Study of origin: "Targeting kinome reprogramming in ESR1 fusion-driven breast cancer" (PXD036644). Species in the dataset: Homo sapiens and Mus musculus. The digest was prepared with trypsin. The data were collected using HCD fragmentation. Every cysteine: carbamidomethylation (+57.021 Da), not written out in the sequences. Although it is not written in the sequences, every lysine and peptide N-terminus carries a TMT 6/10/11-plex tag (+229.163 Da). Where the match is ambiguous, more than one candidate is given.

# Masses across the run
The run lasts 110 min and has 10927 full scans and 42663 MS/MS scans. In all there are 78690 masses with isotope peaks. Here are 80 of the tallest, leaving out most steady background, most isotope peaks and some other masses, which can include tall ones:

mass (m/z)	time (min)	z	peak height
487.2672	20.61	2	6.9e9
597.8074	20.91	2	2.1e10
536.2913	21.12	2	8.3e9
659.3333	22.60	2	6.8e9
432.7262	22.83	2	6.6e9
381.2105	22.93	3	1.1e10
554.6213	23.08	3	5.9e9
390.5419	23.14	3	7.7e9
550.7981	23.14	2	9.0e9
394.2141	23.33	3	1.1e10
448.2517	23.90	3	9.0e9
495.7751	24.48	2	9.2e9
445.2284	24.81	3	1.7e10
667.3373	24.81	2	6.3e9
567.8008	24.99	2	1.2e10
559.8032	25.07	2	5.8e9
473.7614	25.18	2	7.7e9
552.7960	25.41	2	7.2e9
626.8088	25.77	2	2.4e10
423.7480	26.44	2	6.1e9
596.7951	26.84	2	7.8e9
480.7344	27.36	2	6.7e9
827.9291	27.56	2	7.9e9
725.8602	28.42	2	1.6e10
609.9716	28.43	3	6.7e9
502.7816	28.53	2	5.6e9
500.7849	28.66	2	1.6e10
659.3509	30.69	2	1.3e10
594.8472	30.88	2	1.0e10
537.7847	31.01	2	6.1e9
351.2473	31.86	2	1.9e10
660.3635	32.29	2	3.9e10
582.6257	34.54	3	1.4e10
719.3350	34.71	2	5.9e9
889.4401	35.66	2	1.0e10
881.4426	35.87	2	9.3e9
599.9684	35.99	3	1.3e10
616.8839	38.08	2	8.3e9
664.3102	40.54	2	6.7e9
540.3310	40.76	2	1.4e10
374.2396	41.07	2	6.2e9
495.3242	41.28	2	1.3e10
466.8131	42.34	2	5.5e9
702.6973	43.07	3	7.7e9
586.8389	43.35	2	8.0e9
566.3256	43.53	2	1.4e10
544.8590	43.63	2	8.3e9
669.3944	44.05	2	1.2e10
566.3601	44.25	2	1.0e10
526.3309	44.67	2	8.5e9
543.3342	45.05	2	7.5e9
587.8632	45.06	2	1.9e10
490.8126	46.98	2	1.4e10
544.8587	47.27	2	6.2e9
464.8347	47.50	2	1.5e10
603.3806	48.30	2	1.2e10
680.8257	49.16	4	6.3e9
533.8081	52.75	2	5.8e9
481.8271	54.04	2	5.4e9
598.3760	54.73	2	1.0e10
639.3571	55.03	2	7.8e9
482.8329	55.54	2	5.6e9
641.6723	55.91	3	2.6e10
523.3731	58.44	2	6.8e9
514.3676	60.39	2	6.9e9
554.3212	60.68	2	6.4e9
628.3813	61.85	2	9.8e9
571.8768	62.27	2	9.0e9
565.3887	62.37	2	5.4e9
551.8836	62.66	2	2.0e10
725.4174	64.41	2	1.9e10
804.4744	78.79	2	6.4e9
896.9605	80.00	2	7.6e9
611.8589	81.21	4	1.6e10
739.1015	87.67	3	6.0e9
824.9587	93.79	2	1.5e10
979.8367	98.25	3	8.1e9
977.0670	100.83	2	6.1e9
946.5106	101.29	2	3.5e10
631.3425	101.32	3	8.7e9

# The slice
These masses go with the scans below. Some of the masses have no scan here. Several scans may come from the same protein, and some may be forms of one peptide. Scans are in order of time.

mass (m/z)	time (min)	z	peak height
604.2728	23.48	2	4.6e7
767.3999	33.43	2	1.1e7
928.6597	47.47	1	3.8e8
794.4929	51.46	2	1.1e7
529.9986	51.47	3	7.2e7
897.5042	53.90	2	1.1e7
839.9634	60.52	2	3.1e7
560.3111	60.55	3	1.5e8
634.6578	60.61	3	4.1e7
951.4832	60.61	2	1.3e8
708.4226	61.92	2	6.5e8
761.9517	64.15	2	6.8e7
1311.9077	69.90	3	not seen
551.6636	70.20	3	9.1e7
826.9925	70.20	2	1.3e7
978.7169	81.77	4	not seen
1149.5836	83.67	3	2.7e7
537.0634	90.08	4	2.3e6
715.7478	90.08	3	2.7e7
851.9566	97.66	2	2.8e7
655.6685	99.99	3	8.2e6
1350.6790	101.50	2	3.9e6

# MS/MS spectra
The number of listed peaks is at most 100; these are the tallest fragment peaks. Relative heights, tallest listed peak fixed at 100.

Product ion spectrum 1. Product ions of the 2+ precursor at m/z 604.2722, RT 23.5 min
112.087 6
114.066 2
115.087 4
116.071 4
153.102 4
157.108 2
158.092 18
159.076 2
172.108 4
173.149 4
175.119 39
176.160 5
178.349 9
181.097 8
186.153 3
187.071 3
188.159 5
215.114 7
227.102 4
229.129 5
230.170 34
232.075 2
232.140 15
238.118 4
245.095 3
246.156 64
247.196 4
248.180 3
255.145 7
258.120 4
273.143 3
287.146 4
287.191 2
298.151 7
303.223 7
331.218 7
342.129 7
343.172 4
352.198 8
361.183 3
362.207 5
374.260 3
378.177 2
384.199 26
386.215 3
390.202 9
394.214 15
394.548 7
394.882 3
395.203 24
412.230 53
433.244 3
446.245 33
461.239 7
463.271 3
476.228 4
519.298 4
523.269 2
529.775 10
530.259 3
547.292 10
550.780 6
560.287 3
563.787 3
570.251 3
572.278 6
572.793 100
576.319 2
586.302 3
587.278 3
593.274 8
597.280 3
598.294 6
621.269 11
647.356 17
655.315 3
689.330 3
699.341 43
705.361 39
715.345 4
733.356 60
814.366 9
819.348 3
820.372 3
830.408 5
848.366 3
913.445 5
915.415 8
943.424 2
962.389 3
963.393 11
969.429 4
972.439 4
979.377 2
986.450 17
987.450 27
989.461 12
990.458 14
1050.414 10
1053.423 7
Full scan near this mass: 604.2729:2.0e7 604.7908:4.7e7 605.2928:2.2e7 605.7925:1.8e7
Assignments:
ion	m/z
imm(R-NH3)	112.087
y(1)-H2O	157.108
y(1)-NH3	158.092
y(1)	175.119
y(2)-NH3	229.129
cleaved tag	230.170
y(2)	246.156
y(3)-H2O	343.172
y(3)	361.183
a(1)	362.207
b(1)	390.202
a(2)	433.244
b(2)	461.239
y(5)-NH3	570.251
y(5)	587.278
a(3)	593.274
b(3)	621.269
b(6)	962.389
Proposed peptide: CACPEDAR
Confidence: confident, 98%
Source protein: F-box/LRR-repeat protein 8 (FBXL8, Q96CD0)

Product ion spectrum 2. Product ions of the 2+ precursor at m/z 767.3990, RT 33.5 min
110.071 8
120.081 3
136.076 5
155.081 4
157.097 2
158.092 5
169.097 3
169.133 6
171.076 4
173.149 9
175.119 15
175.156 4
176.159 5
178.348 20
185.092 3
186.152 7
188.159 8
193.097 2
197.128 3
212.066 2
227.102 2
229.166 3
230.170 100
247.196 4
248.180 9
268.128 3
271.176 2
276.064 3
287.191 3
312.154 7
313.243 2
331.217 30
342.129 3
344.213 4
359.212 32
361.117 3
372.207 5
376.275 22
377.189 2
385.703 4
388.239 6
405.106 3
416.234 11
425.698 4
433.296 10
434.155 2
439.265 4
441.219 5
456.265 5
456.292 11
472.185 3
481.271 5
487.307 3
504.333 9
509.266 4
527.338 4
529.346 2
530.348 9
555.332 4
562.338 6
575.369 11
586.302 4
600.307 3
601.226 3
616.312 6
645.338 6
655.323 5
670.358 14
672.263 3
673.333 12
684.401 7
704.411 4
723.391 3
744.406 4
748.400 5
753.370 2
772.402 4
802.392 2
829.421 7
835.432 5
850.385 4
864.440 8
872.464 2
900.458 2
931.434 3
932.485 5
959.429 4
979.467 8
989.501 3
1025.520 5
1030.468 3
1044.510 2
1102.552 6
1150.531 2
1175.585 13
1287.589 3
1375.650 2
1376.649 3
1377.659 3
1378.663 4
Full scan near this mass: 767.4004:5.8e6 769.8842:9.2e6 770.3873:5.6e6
Assignments:
ion	m/z
cleaved tag	230.170
int(PVD)	312.154
a(1)	331.217
b(1)	359.212
int(CEA)	361.117
y(1)	376.275
int(DCE)	405.106
b(2)	456.265
int(PVDC)	472.185
y(2)-NH3	487.307
y(2)	504.333
a(3)	527.338
b(3)	555.332
y(3)	575.369
int(PVDCE)	601.226
b(4)	670.358
int(PVDCEA)	672.263
y(4)	704.411
y(5)	864.440
a(6)	931.434
b(6)	959.429
y(6)	979.467
b(7)	1030.468
y(8)	1175.585
Proposed peptide: EPVDCEAQK
Confidence: confident, 99%
Source protein: Calsyntenin-3 (CLSTN3, Q9BQT9)

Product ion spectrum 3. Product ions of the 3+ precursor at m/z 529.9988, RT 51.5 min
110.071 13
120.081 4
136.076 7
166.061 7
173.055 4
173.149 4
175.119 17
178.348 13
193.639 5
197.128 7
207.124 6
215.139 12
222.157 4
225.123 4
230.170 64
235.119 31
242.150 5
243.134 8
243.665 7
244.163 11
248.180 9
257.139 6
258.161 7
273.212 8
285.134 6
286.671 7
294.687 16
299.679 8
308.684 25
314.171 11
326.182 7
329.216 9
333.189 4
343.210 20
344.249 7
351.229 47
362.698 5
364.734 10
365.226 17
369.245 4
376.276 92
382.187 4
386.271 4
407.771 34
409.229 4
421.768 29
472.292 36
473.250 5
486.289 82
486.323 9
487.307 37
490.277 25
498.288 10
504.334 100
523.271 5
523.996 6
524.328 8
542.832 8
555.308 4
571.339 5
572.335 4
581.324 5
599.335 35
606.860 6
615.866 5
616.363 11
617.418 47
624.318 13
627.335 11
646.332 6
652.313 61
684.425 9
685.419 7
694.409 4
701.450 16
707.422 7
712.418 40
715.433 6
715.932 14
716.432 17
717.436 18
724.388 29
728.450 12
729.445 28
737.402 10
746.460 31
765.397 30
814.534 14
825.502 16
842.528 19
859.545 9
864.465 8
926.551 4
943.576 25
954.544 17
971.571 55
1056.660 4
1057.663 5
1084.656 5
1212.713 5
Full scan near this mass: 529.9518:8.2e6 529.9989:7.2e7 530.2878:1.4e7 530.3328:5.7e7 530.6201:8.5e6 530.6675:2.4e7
Assignments:
ion	m/z
b(1)(2+)	193.639
int(TL-H2O)	197.128
int(TL)	215.139
int(LE-H2O)	225.123
cleaved tag	230.170
int(IQ)	242.150
int(LE)	243.134
b(2)(2+)	258.161
b(3)-H2O(2+)	299.679
b(3)(2+)	308.684
b(4)(2+)	365.226
y(1)	376.276
b(1)	386.271
b(5)(2+)	421.768
b(6)(2+)	486.289
y(2)-H2O	486.323
y(2)-NH3	487.307
b(2)-NH3	498.288
y(2)	504.334
prec-H2O(3+)	523.996
prec-NH3(3+)	524.328
b(7)(2+)	542.832
b(3)-NH3	599.335
b(8)(2+)	606.860
b(3)	616.363
y(3)	617.418
a(4)	701.450
b(4)-NH3	712.418
y(4)-H2O	728.450
b(4)	729.445
y(4)	746.460
a(5)	814.534
b(5)-NH3	825.502
b(5)	842.528
y(5)	859.545
a(6)	943.576
b(6)-NH3	954.544
b(6)	971.571
a(7)	1056.660
a(7) 13C	1057.663
b(7)	1084.656
b(8)	1212.713
Proposed peptide: RETLLEIQK
Confidence: confident, 99%
Source protein: Chloride channel CLIC-like protein 1 (CLCC1, Q96S66)

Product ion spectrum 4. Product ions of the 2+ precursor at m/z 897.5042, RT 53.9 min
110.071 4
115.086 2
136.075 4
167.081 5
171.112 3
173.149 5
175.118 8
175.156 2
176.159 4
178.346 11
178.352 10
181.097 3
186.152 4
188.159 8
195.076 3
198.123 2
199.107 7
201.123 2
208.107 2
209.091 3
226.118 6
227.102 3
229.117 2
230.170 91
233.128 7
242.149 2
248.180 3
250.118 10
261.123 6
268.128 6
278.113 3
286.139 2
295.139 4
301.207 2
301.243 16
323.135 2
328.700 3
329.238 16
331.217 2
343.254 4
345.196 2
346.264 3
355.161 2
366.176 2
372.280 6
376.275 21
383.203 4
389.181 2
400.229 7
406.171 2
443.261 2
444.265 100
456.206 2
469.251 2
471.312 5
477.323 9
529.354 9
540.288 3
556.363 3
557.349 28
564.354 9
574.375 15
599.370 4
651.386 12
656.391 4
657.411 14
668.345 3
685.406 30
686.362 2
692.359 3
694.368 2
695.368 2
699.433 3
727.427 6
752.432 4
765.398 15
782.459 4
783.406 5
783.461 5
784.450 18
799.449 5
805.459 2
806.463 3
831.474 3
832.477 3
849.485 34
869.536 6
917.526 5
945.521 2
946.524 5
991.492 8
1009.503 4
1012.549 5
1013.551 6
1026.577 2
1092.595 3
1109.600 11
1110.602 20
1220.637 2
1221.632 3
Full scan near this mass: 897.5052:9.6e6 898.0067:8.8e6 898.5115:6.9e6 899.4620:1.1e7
Assignments:
ion	m/z
imm(Y)	136.075
int(PT-CO)	171.112
int(PT-H2O)	181.097
int(QP-CO)	198.123
int(PT)	199.107
int(DL-CO)	201.123
int(QP)	226.118
int(DL)	229.117
cleaved tag	230.170
int(PY-CO)	233.128
int(LQ)	242.149
int(PY)	261.123
int(PTS-H2O)	268.128
int(PTS)	286.139
a(1)	301.243
b(1)	329.238
y(1)	376.275
int(QPY)	389.181
b(2)	444.265
y(2)	477.323
a(3)	529.354
b(3)	557.349
y(3)	564.354
y(4)	651.386
a(4)	657.411
b(4)	685.406
y(5)	752.432
b(5)	782.459
y(6)-H2O	831.474
y(6)-H2O 13C	832.477
y(6)	849.485
a(6)	917.526
b(6)	945.521
y(7)	1012.549
y(7) 13C	1013.551
y(8)	1109.600
y(9)-NH3	1220.637
Proposed peptide: VDLQPYPTSSTK
Confidence: confident, 99%
Source protein: Angiogenic factor with G patch and FHA domains 1 (AGGF1, Q8N302)

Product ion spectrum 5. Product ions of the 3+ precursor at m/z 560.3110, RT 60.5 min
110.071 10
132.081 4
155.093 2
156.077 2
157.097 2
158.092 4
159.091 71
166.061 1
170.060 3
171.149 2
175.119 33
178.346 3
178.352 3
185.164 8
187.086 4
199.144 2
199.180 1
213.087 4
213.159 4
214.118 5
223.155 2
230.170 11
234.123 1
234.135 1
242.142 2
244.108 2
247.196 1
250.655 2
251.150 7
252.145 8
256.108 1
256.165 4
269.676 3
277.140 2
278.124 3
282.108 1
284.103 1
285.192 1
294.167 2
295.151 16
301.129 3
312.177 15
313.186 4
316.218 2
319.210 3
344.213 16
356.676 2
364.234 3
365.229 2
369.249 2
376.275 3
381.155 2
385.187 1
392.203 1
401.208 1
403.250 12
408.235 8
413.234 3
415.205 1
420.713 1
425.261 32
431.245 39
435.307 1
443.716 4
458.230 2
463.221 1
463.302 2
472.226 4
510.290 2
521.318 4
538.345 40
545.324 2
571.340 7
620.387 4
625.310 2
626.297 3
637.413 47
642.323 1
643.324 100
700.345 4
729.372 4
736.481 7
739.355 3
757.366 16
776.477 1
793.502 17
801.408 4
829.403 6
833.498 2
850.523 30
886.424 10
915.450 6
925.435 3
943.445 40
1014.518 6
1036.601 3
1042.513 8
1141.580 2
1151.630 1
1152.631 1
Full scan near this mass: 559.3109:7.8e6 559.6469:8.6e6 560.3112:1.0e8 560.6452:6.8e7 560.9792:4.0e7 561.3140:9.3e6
Assignments:
ion	m/z
imm(H)	110.071
int(GV)	157.097
y(1)-NH3	158.092
imm(W)	159.091
int(VV-CO)	171.149
y(1)	175.119
int(VI-CO)	185.164
int(VV)	199.144
int(PD)	213.087
int(VI)	213.159
int(GGV)	214.118
int(LH-CO)	223.155
cleaved tag	230.170
int(WG)	244.108
int(LH)	251.150
int(GVV)	256.165
y(4)(2+)	269.676
y(2)-H2O	294.167
y(2)-NH3	295.151
int(WGG)	301.129
y(2)	312.177
int(GGVV)	313.186
a(1)	316.218
y(5)(2+)	319.210
b(1)	344.213
int(ILH)	364.234
int(GVVI)	369.249
a(2)	403.250
y(3)-NH3	408.235
b(2)-H2O	413.234
y(3)	425.261
b(2)	431.245
int(VILH)	463.302
b(3)-H2O	510.290
y(4)-NH3	521.318
y(4)	538.345
y(5)-NH3	620.387
b(4)-H2O	625.310
b(4)-NH3	626.297
y(5)	637.413
b(4)	643.324
y(6)	736.481
y(7)-NH3	776.477
y(7)	793.502
a(5)	801.408
b(5)	829.403
y(8)-NH3	833.498
y(8)	850.523
b(6)	886.424
a(7)	915.450
b(7)-H2O	925.435
b(7)	943.445
a(8)	1014.518
y(9)	1036.601
b(8)	1042.513
b(9)	1141.580
y(10)	1151.630
y(10) 13C	1152.631
Proposed peptide: NSPDWGGVVILHR
Confidence: confident, 99%
Source protein: Alanyl-tRNA editing protein Aarsd1 (AARSD1, Q9BTE6)

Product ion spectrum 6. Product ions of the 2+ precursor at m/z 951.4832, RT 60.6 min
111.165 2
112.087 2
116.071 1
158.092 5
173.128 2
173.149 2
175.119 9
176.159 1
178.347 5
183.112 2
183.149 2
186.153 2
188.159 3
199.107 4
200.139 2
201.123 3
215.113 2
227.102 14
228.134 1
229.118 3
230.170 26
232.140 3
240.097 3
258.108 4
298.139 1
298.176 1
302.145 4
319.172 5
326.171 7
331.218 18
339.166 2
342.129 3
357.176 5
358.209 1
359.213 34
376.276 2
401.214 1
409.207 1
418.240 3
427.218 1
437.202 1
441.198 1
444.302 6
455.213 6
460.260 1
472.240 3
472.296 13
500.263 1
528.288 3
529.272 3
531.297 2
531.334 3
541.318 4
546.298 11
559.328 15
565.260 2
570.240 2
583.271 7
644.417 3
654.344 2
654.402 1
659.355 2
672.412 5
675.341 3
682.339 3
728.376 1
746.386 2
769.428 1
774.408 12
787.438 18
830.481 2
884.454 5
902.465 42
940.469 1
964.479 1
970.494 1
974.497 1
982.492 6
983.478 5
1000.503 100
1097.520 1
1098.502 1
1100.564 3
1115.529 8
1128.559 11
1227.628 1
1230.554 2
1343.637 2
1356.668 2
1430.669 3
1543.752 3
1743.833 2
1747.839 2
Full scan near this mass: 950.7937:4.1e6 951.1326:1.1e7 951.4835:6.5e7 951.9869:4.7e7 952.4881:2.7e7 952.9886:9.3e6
Assignments:
ion	m/z
imm(R-NH3)	112.087
y(1)-NH3	158.092
int(LS-CO)	173.128
y(1)	175.119
int(LS-H2O)	183.112
int(PE-CO)	199.107
int(QV-CO)	200.139
int(LS)	201.123
y(2)-NH3	215.113
int(PE)	227.102
int(QV)	228.134
int(LD)	229.118
cleaved tag	230.170
y(2)	232.140
int(EQ-H2O)	240.097
int(EQ)	258.108
y(3)-NH3	302.145
y(3)	319.172
int(PEV)	326.171
a(1)	331.218
int(VEQ-H2O)	339.166
int(DPE)	342.129
int(VEQ)	357.176
b(1)	359.213
y(4)-NH3	401.214
y(4)	418.240
int(LDDP)	441.198
a(2)	444.302
int(PEVE)	455.213
b(2)	472.296
y(5)-H2O	528.288
y(5)-NH3	529.272
a(3)	531.334
b(3)-H2O	541.318
y(5)	546.298
b(3)	559.328
int(PEVEQ)	583.271
a(4)	644.417
b(4)-H2O	654.402
b(4)	672.412
y(6)	675.341
int(PEVEQV)	682.339
b(5)-H2O	769.428
y(7)	774.408
b(5)	787.438
b(6)-H2O	884.454
b(6)	902.465
y(9)-H2O	982.492
y(9)-NH3	983.478
y(9)	1000.503
y(10)-H2O	1097.520
y(10)-NH3	1098.502
a(8)	1100.564
y(10)	1115.529
b(8)	1128.559
b(9)	1227.628
y(11)	1230.554
y(12)	1343.637
b(10)	1356.668
y(13)	1430.669
y(14)	1543.752
Proposed peptide: ELSLDDPEVEQVSGR
Confidence: confident, 99%
Source protein: Alanyl-tRNA editing protein Aarsd1 (AARSD1, Q9BTE6)

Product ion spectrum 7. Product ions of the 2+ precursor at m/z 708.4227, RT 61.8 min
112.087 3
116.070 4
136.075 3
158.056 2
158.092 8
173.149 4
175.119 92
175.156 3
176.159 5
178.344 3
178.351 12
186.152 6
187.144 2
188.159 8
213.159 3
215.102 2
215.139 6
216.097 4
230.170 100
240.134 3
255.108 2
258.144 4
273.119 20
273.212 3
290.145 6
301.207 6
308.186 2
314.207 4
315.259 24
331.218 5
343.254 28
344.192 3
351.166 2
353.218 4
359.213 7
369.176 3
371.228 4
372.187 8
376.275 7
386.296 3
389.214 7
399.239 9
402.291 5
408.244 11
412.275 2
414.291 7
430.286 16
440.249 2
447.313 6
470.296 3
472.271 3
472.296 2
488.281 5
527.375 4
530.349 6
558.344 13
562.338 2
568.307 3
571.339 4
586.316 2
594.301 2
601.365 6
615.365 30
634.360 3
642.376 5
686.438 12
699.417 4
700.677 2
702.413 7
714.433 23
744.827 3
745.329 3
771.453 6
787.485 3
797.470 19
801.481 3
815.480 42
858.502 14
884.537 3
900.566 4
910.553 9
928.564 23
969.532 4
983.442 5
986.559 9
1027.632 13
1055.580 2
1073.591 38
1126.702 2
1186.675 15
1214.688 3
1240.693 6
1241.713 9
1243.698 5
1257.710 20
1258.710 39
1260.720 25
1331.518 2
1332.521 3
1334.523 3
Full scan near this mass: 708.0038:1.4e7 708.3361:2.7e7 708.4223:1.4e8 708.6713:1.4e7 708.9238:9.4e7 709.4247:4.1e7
Assignments:
ion	m/z
imm(R-NH3)	112.087
y(1)-NH3	158.092
y(1)	175.119
int(TL-CO)	187.144
int(LV)	213.159
int(VD)	215.102
int(TL)	215.139
int(SQ)	216.097
cleaved tag	230.170
int(GVT-H2O)	240.134
int(GVT)	258.144
y(2)-NH3	273.119
y(2)	290.145
int(VTL)	314.207
a(1)	315.259
b(1)	343.254
int(GVTL)	371.228
y(3)-NH3	372.187
y(3)	389.214
a(2)	402.291
b(2)-H2O	412.275
b(2)	430.286
y(4)	488.281
a(3)	530.349
b(3)	558.344
y(5)	601.365
b(4)	615.365
a(5)	686.438
prec-H2O(2+)	699.417
y(6)	702.413
b(5)	714.433
a(6)	787.485
b(6)-H2O	797.470
y(7)	801.481
b(6)	815.480
y(8)	858.502
a(7)	900.566
b(7)-H2O	910.553
b(7)	928.564
y(9)-NH3	969.532
y(9)	986.559
b(8)	1027.632
y(10)-H2O	1055.580
y(10)	1073.591
b(9)	1126.702
Proposed peptide: LSQGVTLVVDR
Confidence: confident, 99%
Source protein: Thymidylate kinase (DTYMK, P23919)

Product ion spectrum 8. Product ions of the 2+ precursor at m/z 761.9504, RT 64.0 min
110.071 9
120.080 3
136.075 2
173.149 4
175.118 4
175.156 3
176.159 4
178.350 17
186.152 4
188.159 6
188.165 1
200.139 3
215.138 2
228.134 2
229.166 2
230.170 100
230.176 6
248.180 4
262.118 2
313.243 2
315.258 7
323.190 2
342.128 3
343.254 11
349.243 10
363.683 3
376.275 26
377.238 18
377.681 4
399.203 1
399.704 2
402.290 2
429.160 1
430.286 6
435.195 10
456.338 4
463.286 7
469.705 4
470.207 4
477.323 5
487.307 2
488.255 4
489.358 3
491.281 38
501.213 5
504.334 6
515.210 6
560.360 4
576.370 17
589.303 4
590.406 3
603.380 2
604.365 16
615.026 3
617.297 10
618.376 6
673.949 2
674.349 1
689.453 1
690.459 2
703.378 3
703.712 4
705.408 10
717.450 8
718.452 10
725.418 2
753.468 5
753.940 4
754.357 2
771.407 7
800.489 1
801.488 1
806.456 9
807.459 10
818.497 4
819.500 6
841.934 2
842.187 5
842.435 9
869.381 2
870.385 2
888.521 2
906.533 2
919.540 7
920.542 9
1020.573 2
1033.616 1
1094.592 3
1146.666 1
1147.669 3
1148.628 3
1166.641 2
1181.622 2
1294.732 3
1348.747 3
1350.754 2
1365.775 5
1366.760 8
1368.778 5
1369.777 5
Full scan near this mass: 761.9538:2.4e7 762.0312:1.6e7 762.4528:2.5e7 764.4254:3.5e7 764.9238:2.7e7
Assignments:
ion	m/z
imm(F)	120.080
cleaved tag	230.170
a(1)	349.243
y(1)	376.275
b(1)	377.238
a(2)	463.286
y(2)-NH3	487.307
b(2)	491.281
y(2)	504.334
a(3)	576.370
b(3)	604.365
y(3)	618.376
a(4)	689.453
y(4)	705.408
b(4)	717.450
b(5)-H2O	800.489
b(5)-H2O 13C	801.488
y(5)	806.456
b(5)	818.497
y(6)	919.540
y(8)	1146.666
Proposed peptide: FNILTSNQK
Confidence: confident, 99%
Source protein: Signal transducer and activator of transcription 2 (STAT2, P52630)

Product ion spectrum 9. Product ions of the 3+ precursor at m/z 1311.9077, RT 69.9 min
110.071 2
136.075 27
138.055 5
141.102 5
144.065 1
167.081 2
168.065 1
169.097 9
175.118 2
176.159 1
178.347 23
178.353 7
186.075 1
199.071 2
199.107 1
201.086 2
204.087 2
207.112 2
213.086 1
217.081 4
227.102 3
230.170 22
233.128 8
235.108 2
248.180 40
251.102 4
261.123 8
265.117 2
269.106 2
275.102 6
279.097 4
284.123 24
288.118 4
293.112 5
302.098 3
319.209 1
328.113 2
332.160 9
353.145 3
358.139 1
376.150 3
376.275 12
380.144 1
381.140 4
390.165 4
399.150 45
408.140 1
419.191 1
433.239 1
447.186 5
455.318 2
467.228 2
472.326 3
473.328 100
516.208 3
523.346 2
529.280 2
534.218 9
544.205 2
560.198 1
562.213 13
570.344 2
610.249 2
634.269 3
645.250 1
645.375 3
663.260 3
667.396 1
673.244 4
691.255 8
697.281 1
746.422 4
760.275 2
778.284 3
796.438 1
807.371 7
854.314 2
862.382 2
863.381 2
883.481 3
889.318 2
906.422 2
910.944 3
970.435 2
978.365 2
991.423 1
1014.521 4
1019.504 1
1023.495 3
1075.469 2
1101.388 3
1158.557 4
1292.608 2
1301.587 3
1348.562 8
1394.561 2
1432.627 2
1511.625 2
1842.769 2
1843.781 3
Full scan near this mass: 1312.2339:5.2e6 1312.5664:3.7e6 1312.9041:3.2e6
Assignments: -
Proposed peptide: not identified

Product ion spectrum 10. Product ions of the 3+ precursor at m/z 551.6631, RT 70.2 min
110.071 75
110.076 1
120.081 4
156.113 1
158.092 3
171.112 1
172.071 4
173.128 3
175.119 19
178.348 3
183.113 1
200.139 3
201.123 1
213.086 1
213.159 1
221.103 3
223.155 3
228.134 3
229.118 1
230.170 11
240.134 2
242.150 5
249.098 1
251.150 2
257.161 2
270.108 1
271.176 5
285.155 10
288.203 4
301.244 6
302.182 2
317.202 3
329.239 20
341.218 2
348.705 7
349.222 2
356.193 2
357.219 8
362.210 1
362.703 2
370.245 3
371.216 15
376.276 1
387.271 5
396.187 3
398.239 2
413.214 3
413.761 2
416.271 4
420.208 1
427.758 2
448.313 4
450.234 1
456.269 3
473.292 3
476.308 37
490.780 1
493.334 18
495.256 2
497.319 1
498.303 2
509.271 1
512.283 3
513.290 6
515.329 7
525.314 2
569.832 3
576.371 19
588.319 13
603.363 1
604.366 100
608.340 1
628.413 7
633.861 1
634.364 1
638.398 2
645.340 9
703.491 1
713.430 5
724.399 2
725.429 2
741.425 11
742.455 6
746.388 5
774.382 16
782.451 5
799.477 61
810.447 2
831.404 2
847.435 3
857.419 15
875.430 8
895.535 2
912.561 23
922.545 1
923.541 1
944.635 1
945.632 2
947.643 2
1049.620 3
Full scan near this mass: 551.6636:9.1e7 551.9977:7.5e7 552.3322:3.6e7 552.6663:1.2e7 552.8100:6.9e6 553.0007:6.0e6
Assignments:
ion	m/z
imm(H)	110.071
imm(F)	120.081
y(1)-NH3	158.092
int(LG)	171.112
int(GN)	172.071
y(1)	175.119
int(NL-CO)	200.139
int(VL)	213.159
int(HL-CO)	223.155
int(NL)	228.134
cleaved tag	230.170
int(LQ)	242.150
int(HL)	251.150
y(2)-NH3	271.176
int(LGN)	285.155
y(2)	288.203
a(1)	301.244
b(1)	329.239
int(LQV)	341.218
int(NLQ)	356.193
b(4)-H2O(2+)	362.210
b(4)-NH3(2+)	362.703
y(3)-NH3	370.245
b(4)(2+)	371.216
y(3)	387.271
int(LGNL)	398.239
int(GNLQ)	413.214
b(5)(2+)	427.758
a(2)	448.313
b(6)(2+)	456.269
b(2)	476.308
y(4)-H2O	497.319
y(4)-NH3	498.303
b(7)(2+)	513.290
y(4)	515.329
y(9)(2+)	525.314
b(8)(2+)	569.832
a(3)	576.371
b(3)	604.366
y(5)	628.413
b(9)(2+)	633.861
b(9)(2+) 13C	634.364
a(4)	713.430
b(4)-NH3	724.399
y(6)-NH3	725.429
b(4)	741.425
y(6)	742.455
y(7)-NH3	782.451
y(7)	799.477
y(8)-NH3	895.535
y(8)	912.561
y(9)	1049.620
Proposed peptide: VFQHLGNLQVLR
Confidence: confident, 99%
Source protein: Leucine-rich repeat-containing protein 15 (LRRC15, Q8TF66)

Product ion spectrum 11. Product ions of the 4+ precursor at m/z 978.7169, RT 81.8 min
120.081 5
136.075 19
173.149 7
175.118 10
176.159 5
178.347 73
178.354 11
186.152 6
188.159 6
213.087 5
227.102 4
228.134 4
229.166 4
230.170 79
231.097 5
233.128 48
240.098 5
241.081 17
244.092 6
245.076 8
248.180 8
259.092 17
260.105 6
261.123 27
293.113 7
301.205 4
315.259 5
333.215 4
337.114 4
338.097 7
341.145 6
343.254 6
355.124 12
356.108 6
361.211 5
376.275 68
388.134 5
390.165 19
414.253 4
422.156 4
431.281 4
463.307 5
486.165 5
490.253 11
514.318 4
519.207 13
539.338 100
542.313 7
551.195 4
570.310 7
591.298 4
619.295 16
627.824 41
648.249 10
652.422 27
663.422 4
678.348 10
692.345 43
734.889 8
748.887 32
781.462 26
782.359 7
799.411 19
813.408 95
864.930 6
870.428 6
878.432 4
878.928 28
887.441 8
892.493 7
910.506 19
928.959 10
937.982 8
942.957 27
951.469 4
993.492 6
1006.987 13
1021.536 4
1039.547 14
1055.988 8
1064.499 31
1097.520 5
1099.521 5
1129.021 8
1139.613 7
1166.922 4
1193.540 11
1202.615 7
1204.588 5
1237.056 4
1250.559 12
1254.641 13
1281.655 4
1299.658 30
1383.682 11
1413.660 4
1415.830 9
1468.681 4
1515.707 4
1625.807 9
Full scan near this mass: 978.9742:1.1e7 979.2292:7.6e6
Assignments:
ion	m/z
imm(Y)	136.075
int(NL)	228.134
cleaved tag	230.170
int(EE-CO)	231.097
int(PY-CO)	233.128
int(EE-H2O)	241.081
int(QD)	244.092
int(DE)	245.076
int(EE)	259.092
int(MQ)	260.105
int(PY)	261.123
int(EY)	293.113
a(1)	333.215
b(1)	361.211
y(1)	376.275
int(EEE)	388.134
int(PYE)	390.165
int(EEY)	422.156
b(2)	490.253
int(PYEE)	519.207
y(2)	539.338
int(YEEE)	551.195
b(5)(2+)	570.310
a(3)	591.298
b(3)	619.295
b(6)(2+)	627.824
int(PYEEE)	648.249
y(3)	652.422
b(7)(2+)	692.345
b(8)(2+)	748.887
y(4)	781.462
b(4)	782.359
b(9)(2+)	813.408
b(10)(2+)	878.928
y(5)-H2O	892.493
y(5)	910.506
b(11)(2+)	942.957
b(12)(2+)	1006.987
y(6)-H2O	1021.536
y(6)	1039.547
b(13)-NH3(2+)	1055.988
b(13)(2+)	1064.499
b(14)(2+)	1129.021
b(5)	1139.613
b(15)(2+)	1193.540
y(7)	1202.615
b(16)(2+)	1250.559
b(6)	1254.641
y(8)-H2O	1281.655
y(8)	1299.658
b(7)	1383.682
b(9)	1625.807
Proposed peptide: MEEYKDELEMQQDEENLPYEEEIYK
Confidence: confident, 99%
Source protein: N(6)-adenosine-methyltransferase non-catalytic subunit METTL14 (METTL14, Q9HCE5)

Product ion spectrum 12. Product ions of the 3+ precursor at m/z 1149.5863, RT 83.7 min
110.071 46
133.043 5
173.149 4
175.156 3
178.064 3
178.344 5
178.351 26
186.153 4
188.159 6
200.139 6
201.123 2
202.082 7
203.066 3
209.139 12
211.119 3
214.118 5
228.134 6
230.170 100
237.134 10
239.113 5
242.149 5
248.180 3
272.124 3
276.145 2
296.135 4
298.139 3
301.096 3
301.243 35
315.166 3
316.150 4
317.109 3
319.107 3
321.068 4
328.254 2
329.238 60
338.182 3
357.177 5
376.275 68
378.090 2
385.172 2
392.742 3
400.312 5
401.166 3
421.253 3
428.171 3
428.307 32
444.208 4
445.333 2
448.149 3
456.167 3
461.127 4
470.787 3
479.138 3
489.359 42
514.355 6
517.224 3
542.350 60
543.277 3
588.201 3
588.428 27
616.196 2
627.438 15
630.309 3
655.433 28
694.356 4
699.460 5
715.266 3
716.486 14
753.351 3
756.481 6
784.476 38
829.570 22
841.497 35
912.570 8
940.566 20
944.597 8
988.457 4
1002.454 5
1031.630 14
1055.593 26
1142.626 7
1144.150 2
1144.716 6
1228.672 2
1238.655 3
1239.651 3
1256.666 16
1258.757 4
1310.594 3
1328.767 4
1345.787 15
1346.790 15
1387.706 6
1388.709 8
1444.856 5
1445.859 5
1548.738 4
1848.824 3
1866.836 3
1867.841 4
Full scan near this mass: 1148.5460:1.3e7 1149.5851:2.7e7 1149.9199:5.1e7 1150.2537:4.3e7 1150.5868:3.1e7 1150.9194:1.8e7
Assignments:
ion	m/z
imm(H)	110.071
imm(C(cam))	133.043
int(NI-CO)	200.139
int(LS)	201.123
int(SN)	202.082
int(DS)	203.066
int(HV-CO)	209.139
int(TH-CO)	211.119
int(VN)	214.118
int(NI)	228.134
cleaved tag	230.170
int(HV)	237.134
int(TH)	239.113
int(LQ)	242.149
int(GVD)	272.124
int(GTH)	296.135
int(LSD-H2O)	298.139
int(CGT-H2O)	301.096
a(1)	301.243
int(SNL)	315.166
int(LSD)	316.150
int(DSN)	317.109
int(CGT)	319.107
int(CC)	321.068
b(1)	329.238
int(THV)	338.182
int(NIE)	357.177
y(1)	376.275
int(CCG)	378.090
a(2)	400.312
int(EGVD)	401.166
b(2)	428.307
int(SDLQ)	444.208
int(DSNM)	448.149
int(CGTH)	456.167
int(CCGT)	479.138
y(2)	489.359
a(3)	514.355
b(3)	542.350
y(3)	588.428
a(4)	627.438
b(4)	655.433
y(4)-NH3	699.460
y(4)	716.486
a(5)	756.481
b(5)	784.476
y(5)	829.570
b(6)	841.497
a(7)	912.570
b(7)	940.566
y(6)	944.597
y(7)	1031.630
b(8)	1055.593
b(9)	1142.626
y(8)	1144.716
a(10)	1228.672
b(10)-H2O	1238.655
b(10)-NH3	1239.651
b(10)	1256.666
y(9)	1258.757
y(10)-NH3	1328.767
y(10)	1345.787
y(10) 13C	1346.790
b(11)	1387.706
b(11) 13C	1388.709
y(11)	1444.856
y(11) 13C	1445.859
b(15)-NH3	1848.824
Proposed peptide: VVNIEGVDSNMCCGTHVSNLSDLQVIK
Confidence: confident, 99%
Source protein: Alanyl-tRNA editing protein Aarsd1 (AARSD1, Q9BTE6)

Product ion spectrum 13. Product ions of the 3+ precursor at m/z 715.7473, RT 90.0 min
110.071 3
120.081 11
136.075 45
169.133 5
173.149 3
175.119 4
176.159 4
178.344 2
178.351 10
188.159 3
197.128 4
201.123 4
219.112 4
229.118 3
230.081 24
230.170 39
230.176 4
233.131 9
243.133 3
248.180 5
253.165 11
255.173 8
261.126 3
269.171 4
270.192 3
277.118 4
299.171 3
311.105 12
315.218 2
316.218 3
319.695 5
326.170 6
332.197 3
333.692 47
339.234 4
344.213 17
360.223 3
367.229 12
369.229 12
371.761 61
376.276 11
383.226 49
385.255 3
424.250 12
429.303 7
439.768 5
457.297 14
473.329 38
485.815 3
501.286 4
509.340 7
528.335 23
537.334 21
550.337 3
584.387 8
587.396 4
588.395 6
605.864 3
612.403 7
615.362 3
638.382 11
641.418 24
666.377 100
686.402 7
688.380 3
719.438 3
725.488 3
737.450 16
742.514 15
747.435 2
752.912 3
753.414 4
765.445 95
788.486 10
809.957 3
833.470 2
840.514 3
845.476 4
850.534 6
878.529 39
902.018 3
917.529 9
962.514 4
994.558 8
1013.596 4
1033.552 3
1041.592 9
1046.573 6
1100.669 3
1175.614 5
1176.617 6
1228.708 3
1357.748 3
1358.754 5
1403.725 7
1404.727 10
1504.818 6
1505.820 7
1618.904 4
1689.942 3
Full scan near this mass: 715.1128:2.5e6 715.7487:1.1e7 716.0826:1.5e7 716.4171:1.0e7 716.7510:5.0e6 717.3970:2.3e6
Assignments:
ion	m/z
imm(F)	120.081
cleaved tag	230.170
y(3)(2+)	315.218
a(1)	316.218
int(ALF)	332.197
b(1)	344.213
y(4)(2+)	371.761
y(1)	376.276
a(2)	429.303
b(2)	457.297
y(2)	473.329
y(6)(2+)	485.815
b(3)	528.335
y(7)(2+)	550.337
y(3)-NH3	612.403
b(4)	641.418
y(4)-NH3	725.488
y(4)	742.514
y(10)(2+)	752.912
y(10)(2+) 13C	753.414
b(5)	788.486
y(5)-NH3	840.514
b(6)	917.529
b(7)	1046.573
b(8)	1175.614
b(8) 13C	1176.617
y(8)	1228.708
y(9)	1357.748
y(9) 13C	1358.754
b(10)	1403.725
b(10) 13C	1404.727
y(10)	1504.818
y(10) 13C	1505.820
Proposed peptide: NLALFEEELDIRPK
Confidence: confident, 99%
Source protein: Solute carrier family 12 member 4 (SLC12A4, Q9UP95)

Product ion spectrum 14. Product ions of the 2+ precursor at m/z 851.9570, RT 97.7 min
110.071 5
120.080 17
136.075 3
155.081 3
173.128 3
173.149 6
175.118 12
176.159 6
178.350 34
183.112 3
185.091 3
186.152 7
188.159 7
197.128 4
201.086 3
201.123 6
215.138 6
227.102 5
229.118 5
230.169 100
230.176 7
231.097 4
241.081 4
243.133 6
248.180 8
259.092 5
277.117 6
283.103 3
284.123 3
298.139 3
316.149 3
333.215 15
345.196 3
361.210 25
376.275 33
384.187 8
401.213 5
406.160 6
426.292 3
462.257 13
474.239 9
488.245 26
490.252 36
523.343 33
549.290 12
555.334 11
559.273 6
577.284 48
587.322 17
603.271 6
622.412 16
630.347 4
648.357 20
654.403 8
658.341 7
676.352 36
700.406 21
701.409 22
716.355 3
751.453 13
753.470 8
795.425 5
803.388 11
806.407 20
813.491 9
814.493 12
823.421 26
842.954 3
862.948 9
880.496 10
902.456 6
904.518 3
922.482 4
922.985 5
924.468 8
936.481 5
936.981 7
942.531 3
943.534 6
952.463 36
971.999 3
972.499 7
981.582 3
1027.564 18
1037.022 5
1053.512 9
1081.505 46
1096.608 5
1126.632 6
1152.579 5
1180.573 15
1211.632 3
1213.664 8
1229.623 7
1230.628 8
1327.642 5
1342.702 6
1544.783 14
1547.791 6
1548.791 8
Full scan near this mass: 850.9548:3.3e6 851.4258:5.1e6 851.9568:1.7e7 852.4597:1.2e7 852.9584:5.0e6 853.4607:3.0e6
Assignments:
ion	m/z
imm(F)	120.080
int(EV-CO)	201.123
int(EV)	229.118
cleaved tag	230.169
int(EE-CO)	231.097
int(EE-H2O)	241.081
int(EE)	259.092
int(FE)	277.117
int(ESV-H2O)	298.139
int(ESV)	316.149
a(1)	333.215
b(1)	361.210
y(1)	376.275
int(FEE)	406.160
a(2)	462.257
b(2)	490.252
y(2)	523.343
a(3)	549.290
b(3)-H2O	559.273
b(3)	577.284
y(3)	622.412
a(4)	648.357
b(4)-H2O	658.341
b(4)	676.352
y(4)	751.453
a(5)	795.425
b(5)	823.421
prec-H2O(2+)	842.954
y(5)	880.496
a(6)	924.468
b(6)	952.463
y(6)	1027.564
a(7)	1053.512
b(7)	1081.505
y(7)	1126.632
a(8)	1152.579
b(8)	1180.573
y(8)	1213.664
b(9)	1327.642
y(9)	1342.702
Proposed peptide: MESVFEEVFK
Confidence: confident, 99%
Source protein: Importin-4 (IPO4, Q8TEX9)

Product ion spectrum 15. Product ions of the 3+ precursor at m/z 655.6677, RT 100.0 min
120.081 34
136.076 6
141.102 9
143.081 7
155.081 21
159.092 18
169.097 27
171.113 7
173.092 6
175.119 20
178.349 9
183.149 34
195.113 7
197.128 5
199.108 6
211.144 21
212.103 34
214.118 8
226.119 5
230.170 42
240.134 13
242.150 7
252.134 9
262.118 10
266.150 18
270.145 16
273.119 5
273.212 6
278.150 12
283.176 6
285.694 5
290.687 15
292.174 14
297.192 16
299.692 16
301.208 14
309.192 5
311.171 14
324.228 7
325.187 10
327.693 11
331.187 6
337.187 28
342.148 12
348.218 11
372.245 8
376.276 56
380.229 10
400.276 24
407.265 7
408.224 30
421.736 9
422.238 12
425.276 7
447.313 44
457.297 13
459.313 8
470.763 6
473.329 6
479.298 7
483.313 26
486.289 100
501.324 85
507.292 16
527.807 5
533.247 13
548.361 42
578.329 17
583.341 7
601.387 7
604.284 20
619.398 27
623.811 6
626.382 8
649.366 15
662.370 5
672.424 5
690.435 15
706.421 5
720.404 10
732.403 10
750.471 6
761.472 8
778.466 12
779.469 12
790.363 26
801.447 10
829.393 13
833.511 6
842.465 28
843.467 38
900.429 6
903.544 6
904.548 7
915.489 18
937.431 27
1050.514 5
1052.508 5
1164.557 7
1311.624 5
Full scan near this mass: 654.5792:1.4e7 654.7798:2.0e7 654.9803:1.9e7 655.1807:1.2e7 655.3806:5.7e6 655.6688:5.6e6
Assignments:
ion	m/z
imm(F)	120.081
imm(W)	159.092
y(1)	175.119
cleaved tag	230.170
y(2)-NH3	273.119
a(1)	273.212
b(1)	301.208
b(2)	372.245
b(3)	486.289
y(4)	533.247
b(4)	583.341
y(5)	604.284
y(6)	790.363
b(6)	801.447
b(7)	915.489
y(7)	937.431
y(8)	1050.514
y(9)	1164.557
y(10)	1311.624
Proposed peptide: AANPAFNLFWAGWDR
Confidence: confident, 99%
Source protein: Protease 1 (P15636, Achromobacter lyticus), a common contaminant

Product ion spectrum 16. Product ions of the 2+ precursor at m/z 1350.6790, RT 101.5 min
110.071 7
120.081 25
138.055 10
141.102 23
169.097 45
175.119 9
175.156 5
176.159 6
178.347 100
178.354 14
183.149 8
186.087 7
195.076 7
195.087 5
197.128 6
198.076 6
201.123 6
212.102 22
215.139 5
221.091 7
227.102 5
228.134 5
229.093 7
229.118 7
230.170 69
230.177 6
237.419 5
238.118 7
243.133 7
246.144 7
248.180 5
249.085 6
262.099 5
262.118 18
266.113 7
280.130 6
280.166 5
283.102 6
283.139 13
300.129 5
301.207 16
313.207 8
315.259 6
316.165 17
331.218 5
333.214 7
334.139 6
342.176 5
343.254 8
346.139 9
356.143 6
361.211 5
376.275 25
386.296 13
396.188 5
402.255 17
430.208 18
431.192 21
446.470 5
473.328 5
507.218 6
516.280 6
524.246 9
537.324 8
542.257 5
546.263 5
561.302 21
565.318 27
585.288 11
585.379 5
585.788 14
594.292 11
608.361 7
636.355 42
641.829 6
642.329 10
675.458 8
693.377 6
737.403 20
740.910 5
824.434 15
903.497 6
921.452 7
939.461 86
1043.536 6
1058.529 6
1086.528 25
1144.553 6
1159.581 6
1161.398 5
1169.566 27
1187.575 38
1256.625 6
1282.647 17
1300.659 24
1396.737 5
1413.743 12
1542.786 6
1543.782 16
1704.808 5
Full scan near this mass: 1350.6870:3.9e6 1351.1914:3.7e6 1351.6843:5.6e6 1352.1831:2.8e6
Assignments:
ion	m/z
imm(F)	120.081
y(2)-H2O	228.134
y(2)-NH3	229.118
cleaved tag	230.170
y(2)	246.144
int(ANP)	283.139
int(NNA)	300.129
b(1)	301.207
int(PAF)	316.165
int(LNN)	342.176
b(2)	402.255
int(NPAF)	430.208
a(3)	537.324
y(5)	561.302
b(3)	565.318
a(4)	608.361
b(4)	636.355
b(5)	737.403
b(6)	824.434
b(7)-H2O	921.452
b(7)	939.461
a(8)	1058.529
b(8)	1086.528
a(9)	1159.581
b(9)-H2O	1169.566
b(9)	1187.575
b(10)-H2O	1282.647
b(10)	1300.659
b(11)	1413.743
b(12)	1542.786
Proposed peptide: ATYATSDFTLLELNNAANPAFNL
Confidence: confident, 99%
Source protein: Protease 1 (P15636, Achromobacter lyticus), a common contaminant

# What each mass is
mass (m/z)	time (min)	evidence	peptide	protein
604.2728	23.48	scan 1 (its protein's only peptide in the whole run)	CACPEDAR	FBXL8 (rests on one peptide)
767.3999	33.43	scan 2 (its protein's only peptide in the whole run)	EPVDCEAQK	CLSTN3 (rests on one peptide)
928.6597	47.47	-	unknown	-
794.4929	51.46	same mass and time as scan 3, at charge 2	RETLLEIQK	CLCC1
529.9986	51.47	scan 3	RETLLEIQK	CLCC1
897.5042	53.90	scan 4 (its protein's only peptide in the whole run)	VDLQPYPTSSTK	AGGF1 (rests on one peptide)
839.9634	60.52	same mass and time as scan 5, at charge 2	NSPDWGGVVILHR	AARSD1
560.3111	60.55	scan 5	NSPDWGGVVILHR	AARSD1
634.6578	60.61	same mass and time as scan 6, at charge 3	ELSLDDPEVEQVSGR	AARSD1
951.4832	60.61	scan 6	ELSLDDPEVEQVSGR	AARSD1
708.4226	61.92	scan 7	LSQGVTLVVDR	DTYMK
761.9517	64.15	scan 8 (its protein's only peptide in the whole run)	FNILTSNQK	STAT2 (rests on one peptide)
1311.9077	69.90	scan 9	unknown	-
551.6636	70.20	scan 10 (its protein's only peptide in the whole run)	VFQHLGNLQVLR	LRRC15 (rests on one peptide)
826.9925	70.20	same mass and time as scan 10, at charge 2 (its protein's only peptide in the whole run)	VFQHLGNLQVLR	LRRC15 (rests on one peptide)
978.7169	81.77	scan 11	MEEYKDELEMQQDEENLPYEEEIYK	METTL14
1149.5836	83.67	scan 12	VVNIEGVDSNMCCGTHVSNLSDLQVIK	AARSD1
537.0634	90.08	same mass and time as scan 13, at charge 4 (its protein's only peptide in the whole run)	NLALFEEELDIRPK	SLC12A4 (rests on one peptide)
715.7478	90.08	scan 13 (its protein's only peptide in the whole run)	NLALFEEELDIRPK	SLC12A4 (rests on one peptide)
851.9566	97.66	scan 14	MESVFEEVFK	IPO4
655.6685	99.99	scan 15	AANPAFNLFWAGWDR	Protease 1 (P15636) of Achromobacter lyticus, a contaminant
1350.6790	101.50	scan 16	ATYATSDFTLLELNNAANPAFNL	Protease 1 (P15636) of Achromobacter lyticus, a contaminant

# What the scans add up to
- Scans 5, 6 and 12: 3 peptides of Alanyl-tRNA editing protein Aarsd1 (AARSD1, Q9BTE6). These scans cover residues 172-186, 198-224 and 306-318 of its 412 residues.
- Scans 15 and 16: 2 peptides of Protease 1 (P15636, Achromobacter lyticus), a common contaminant. These scans cover residues 312-341 of its 653 residues.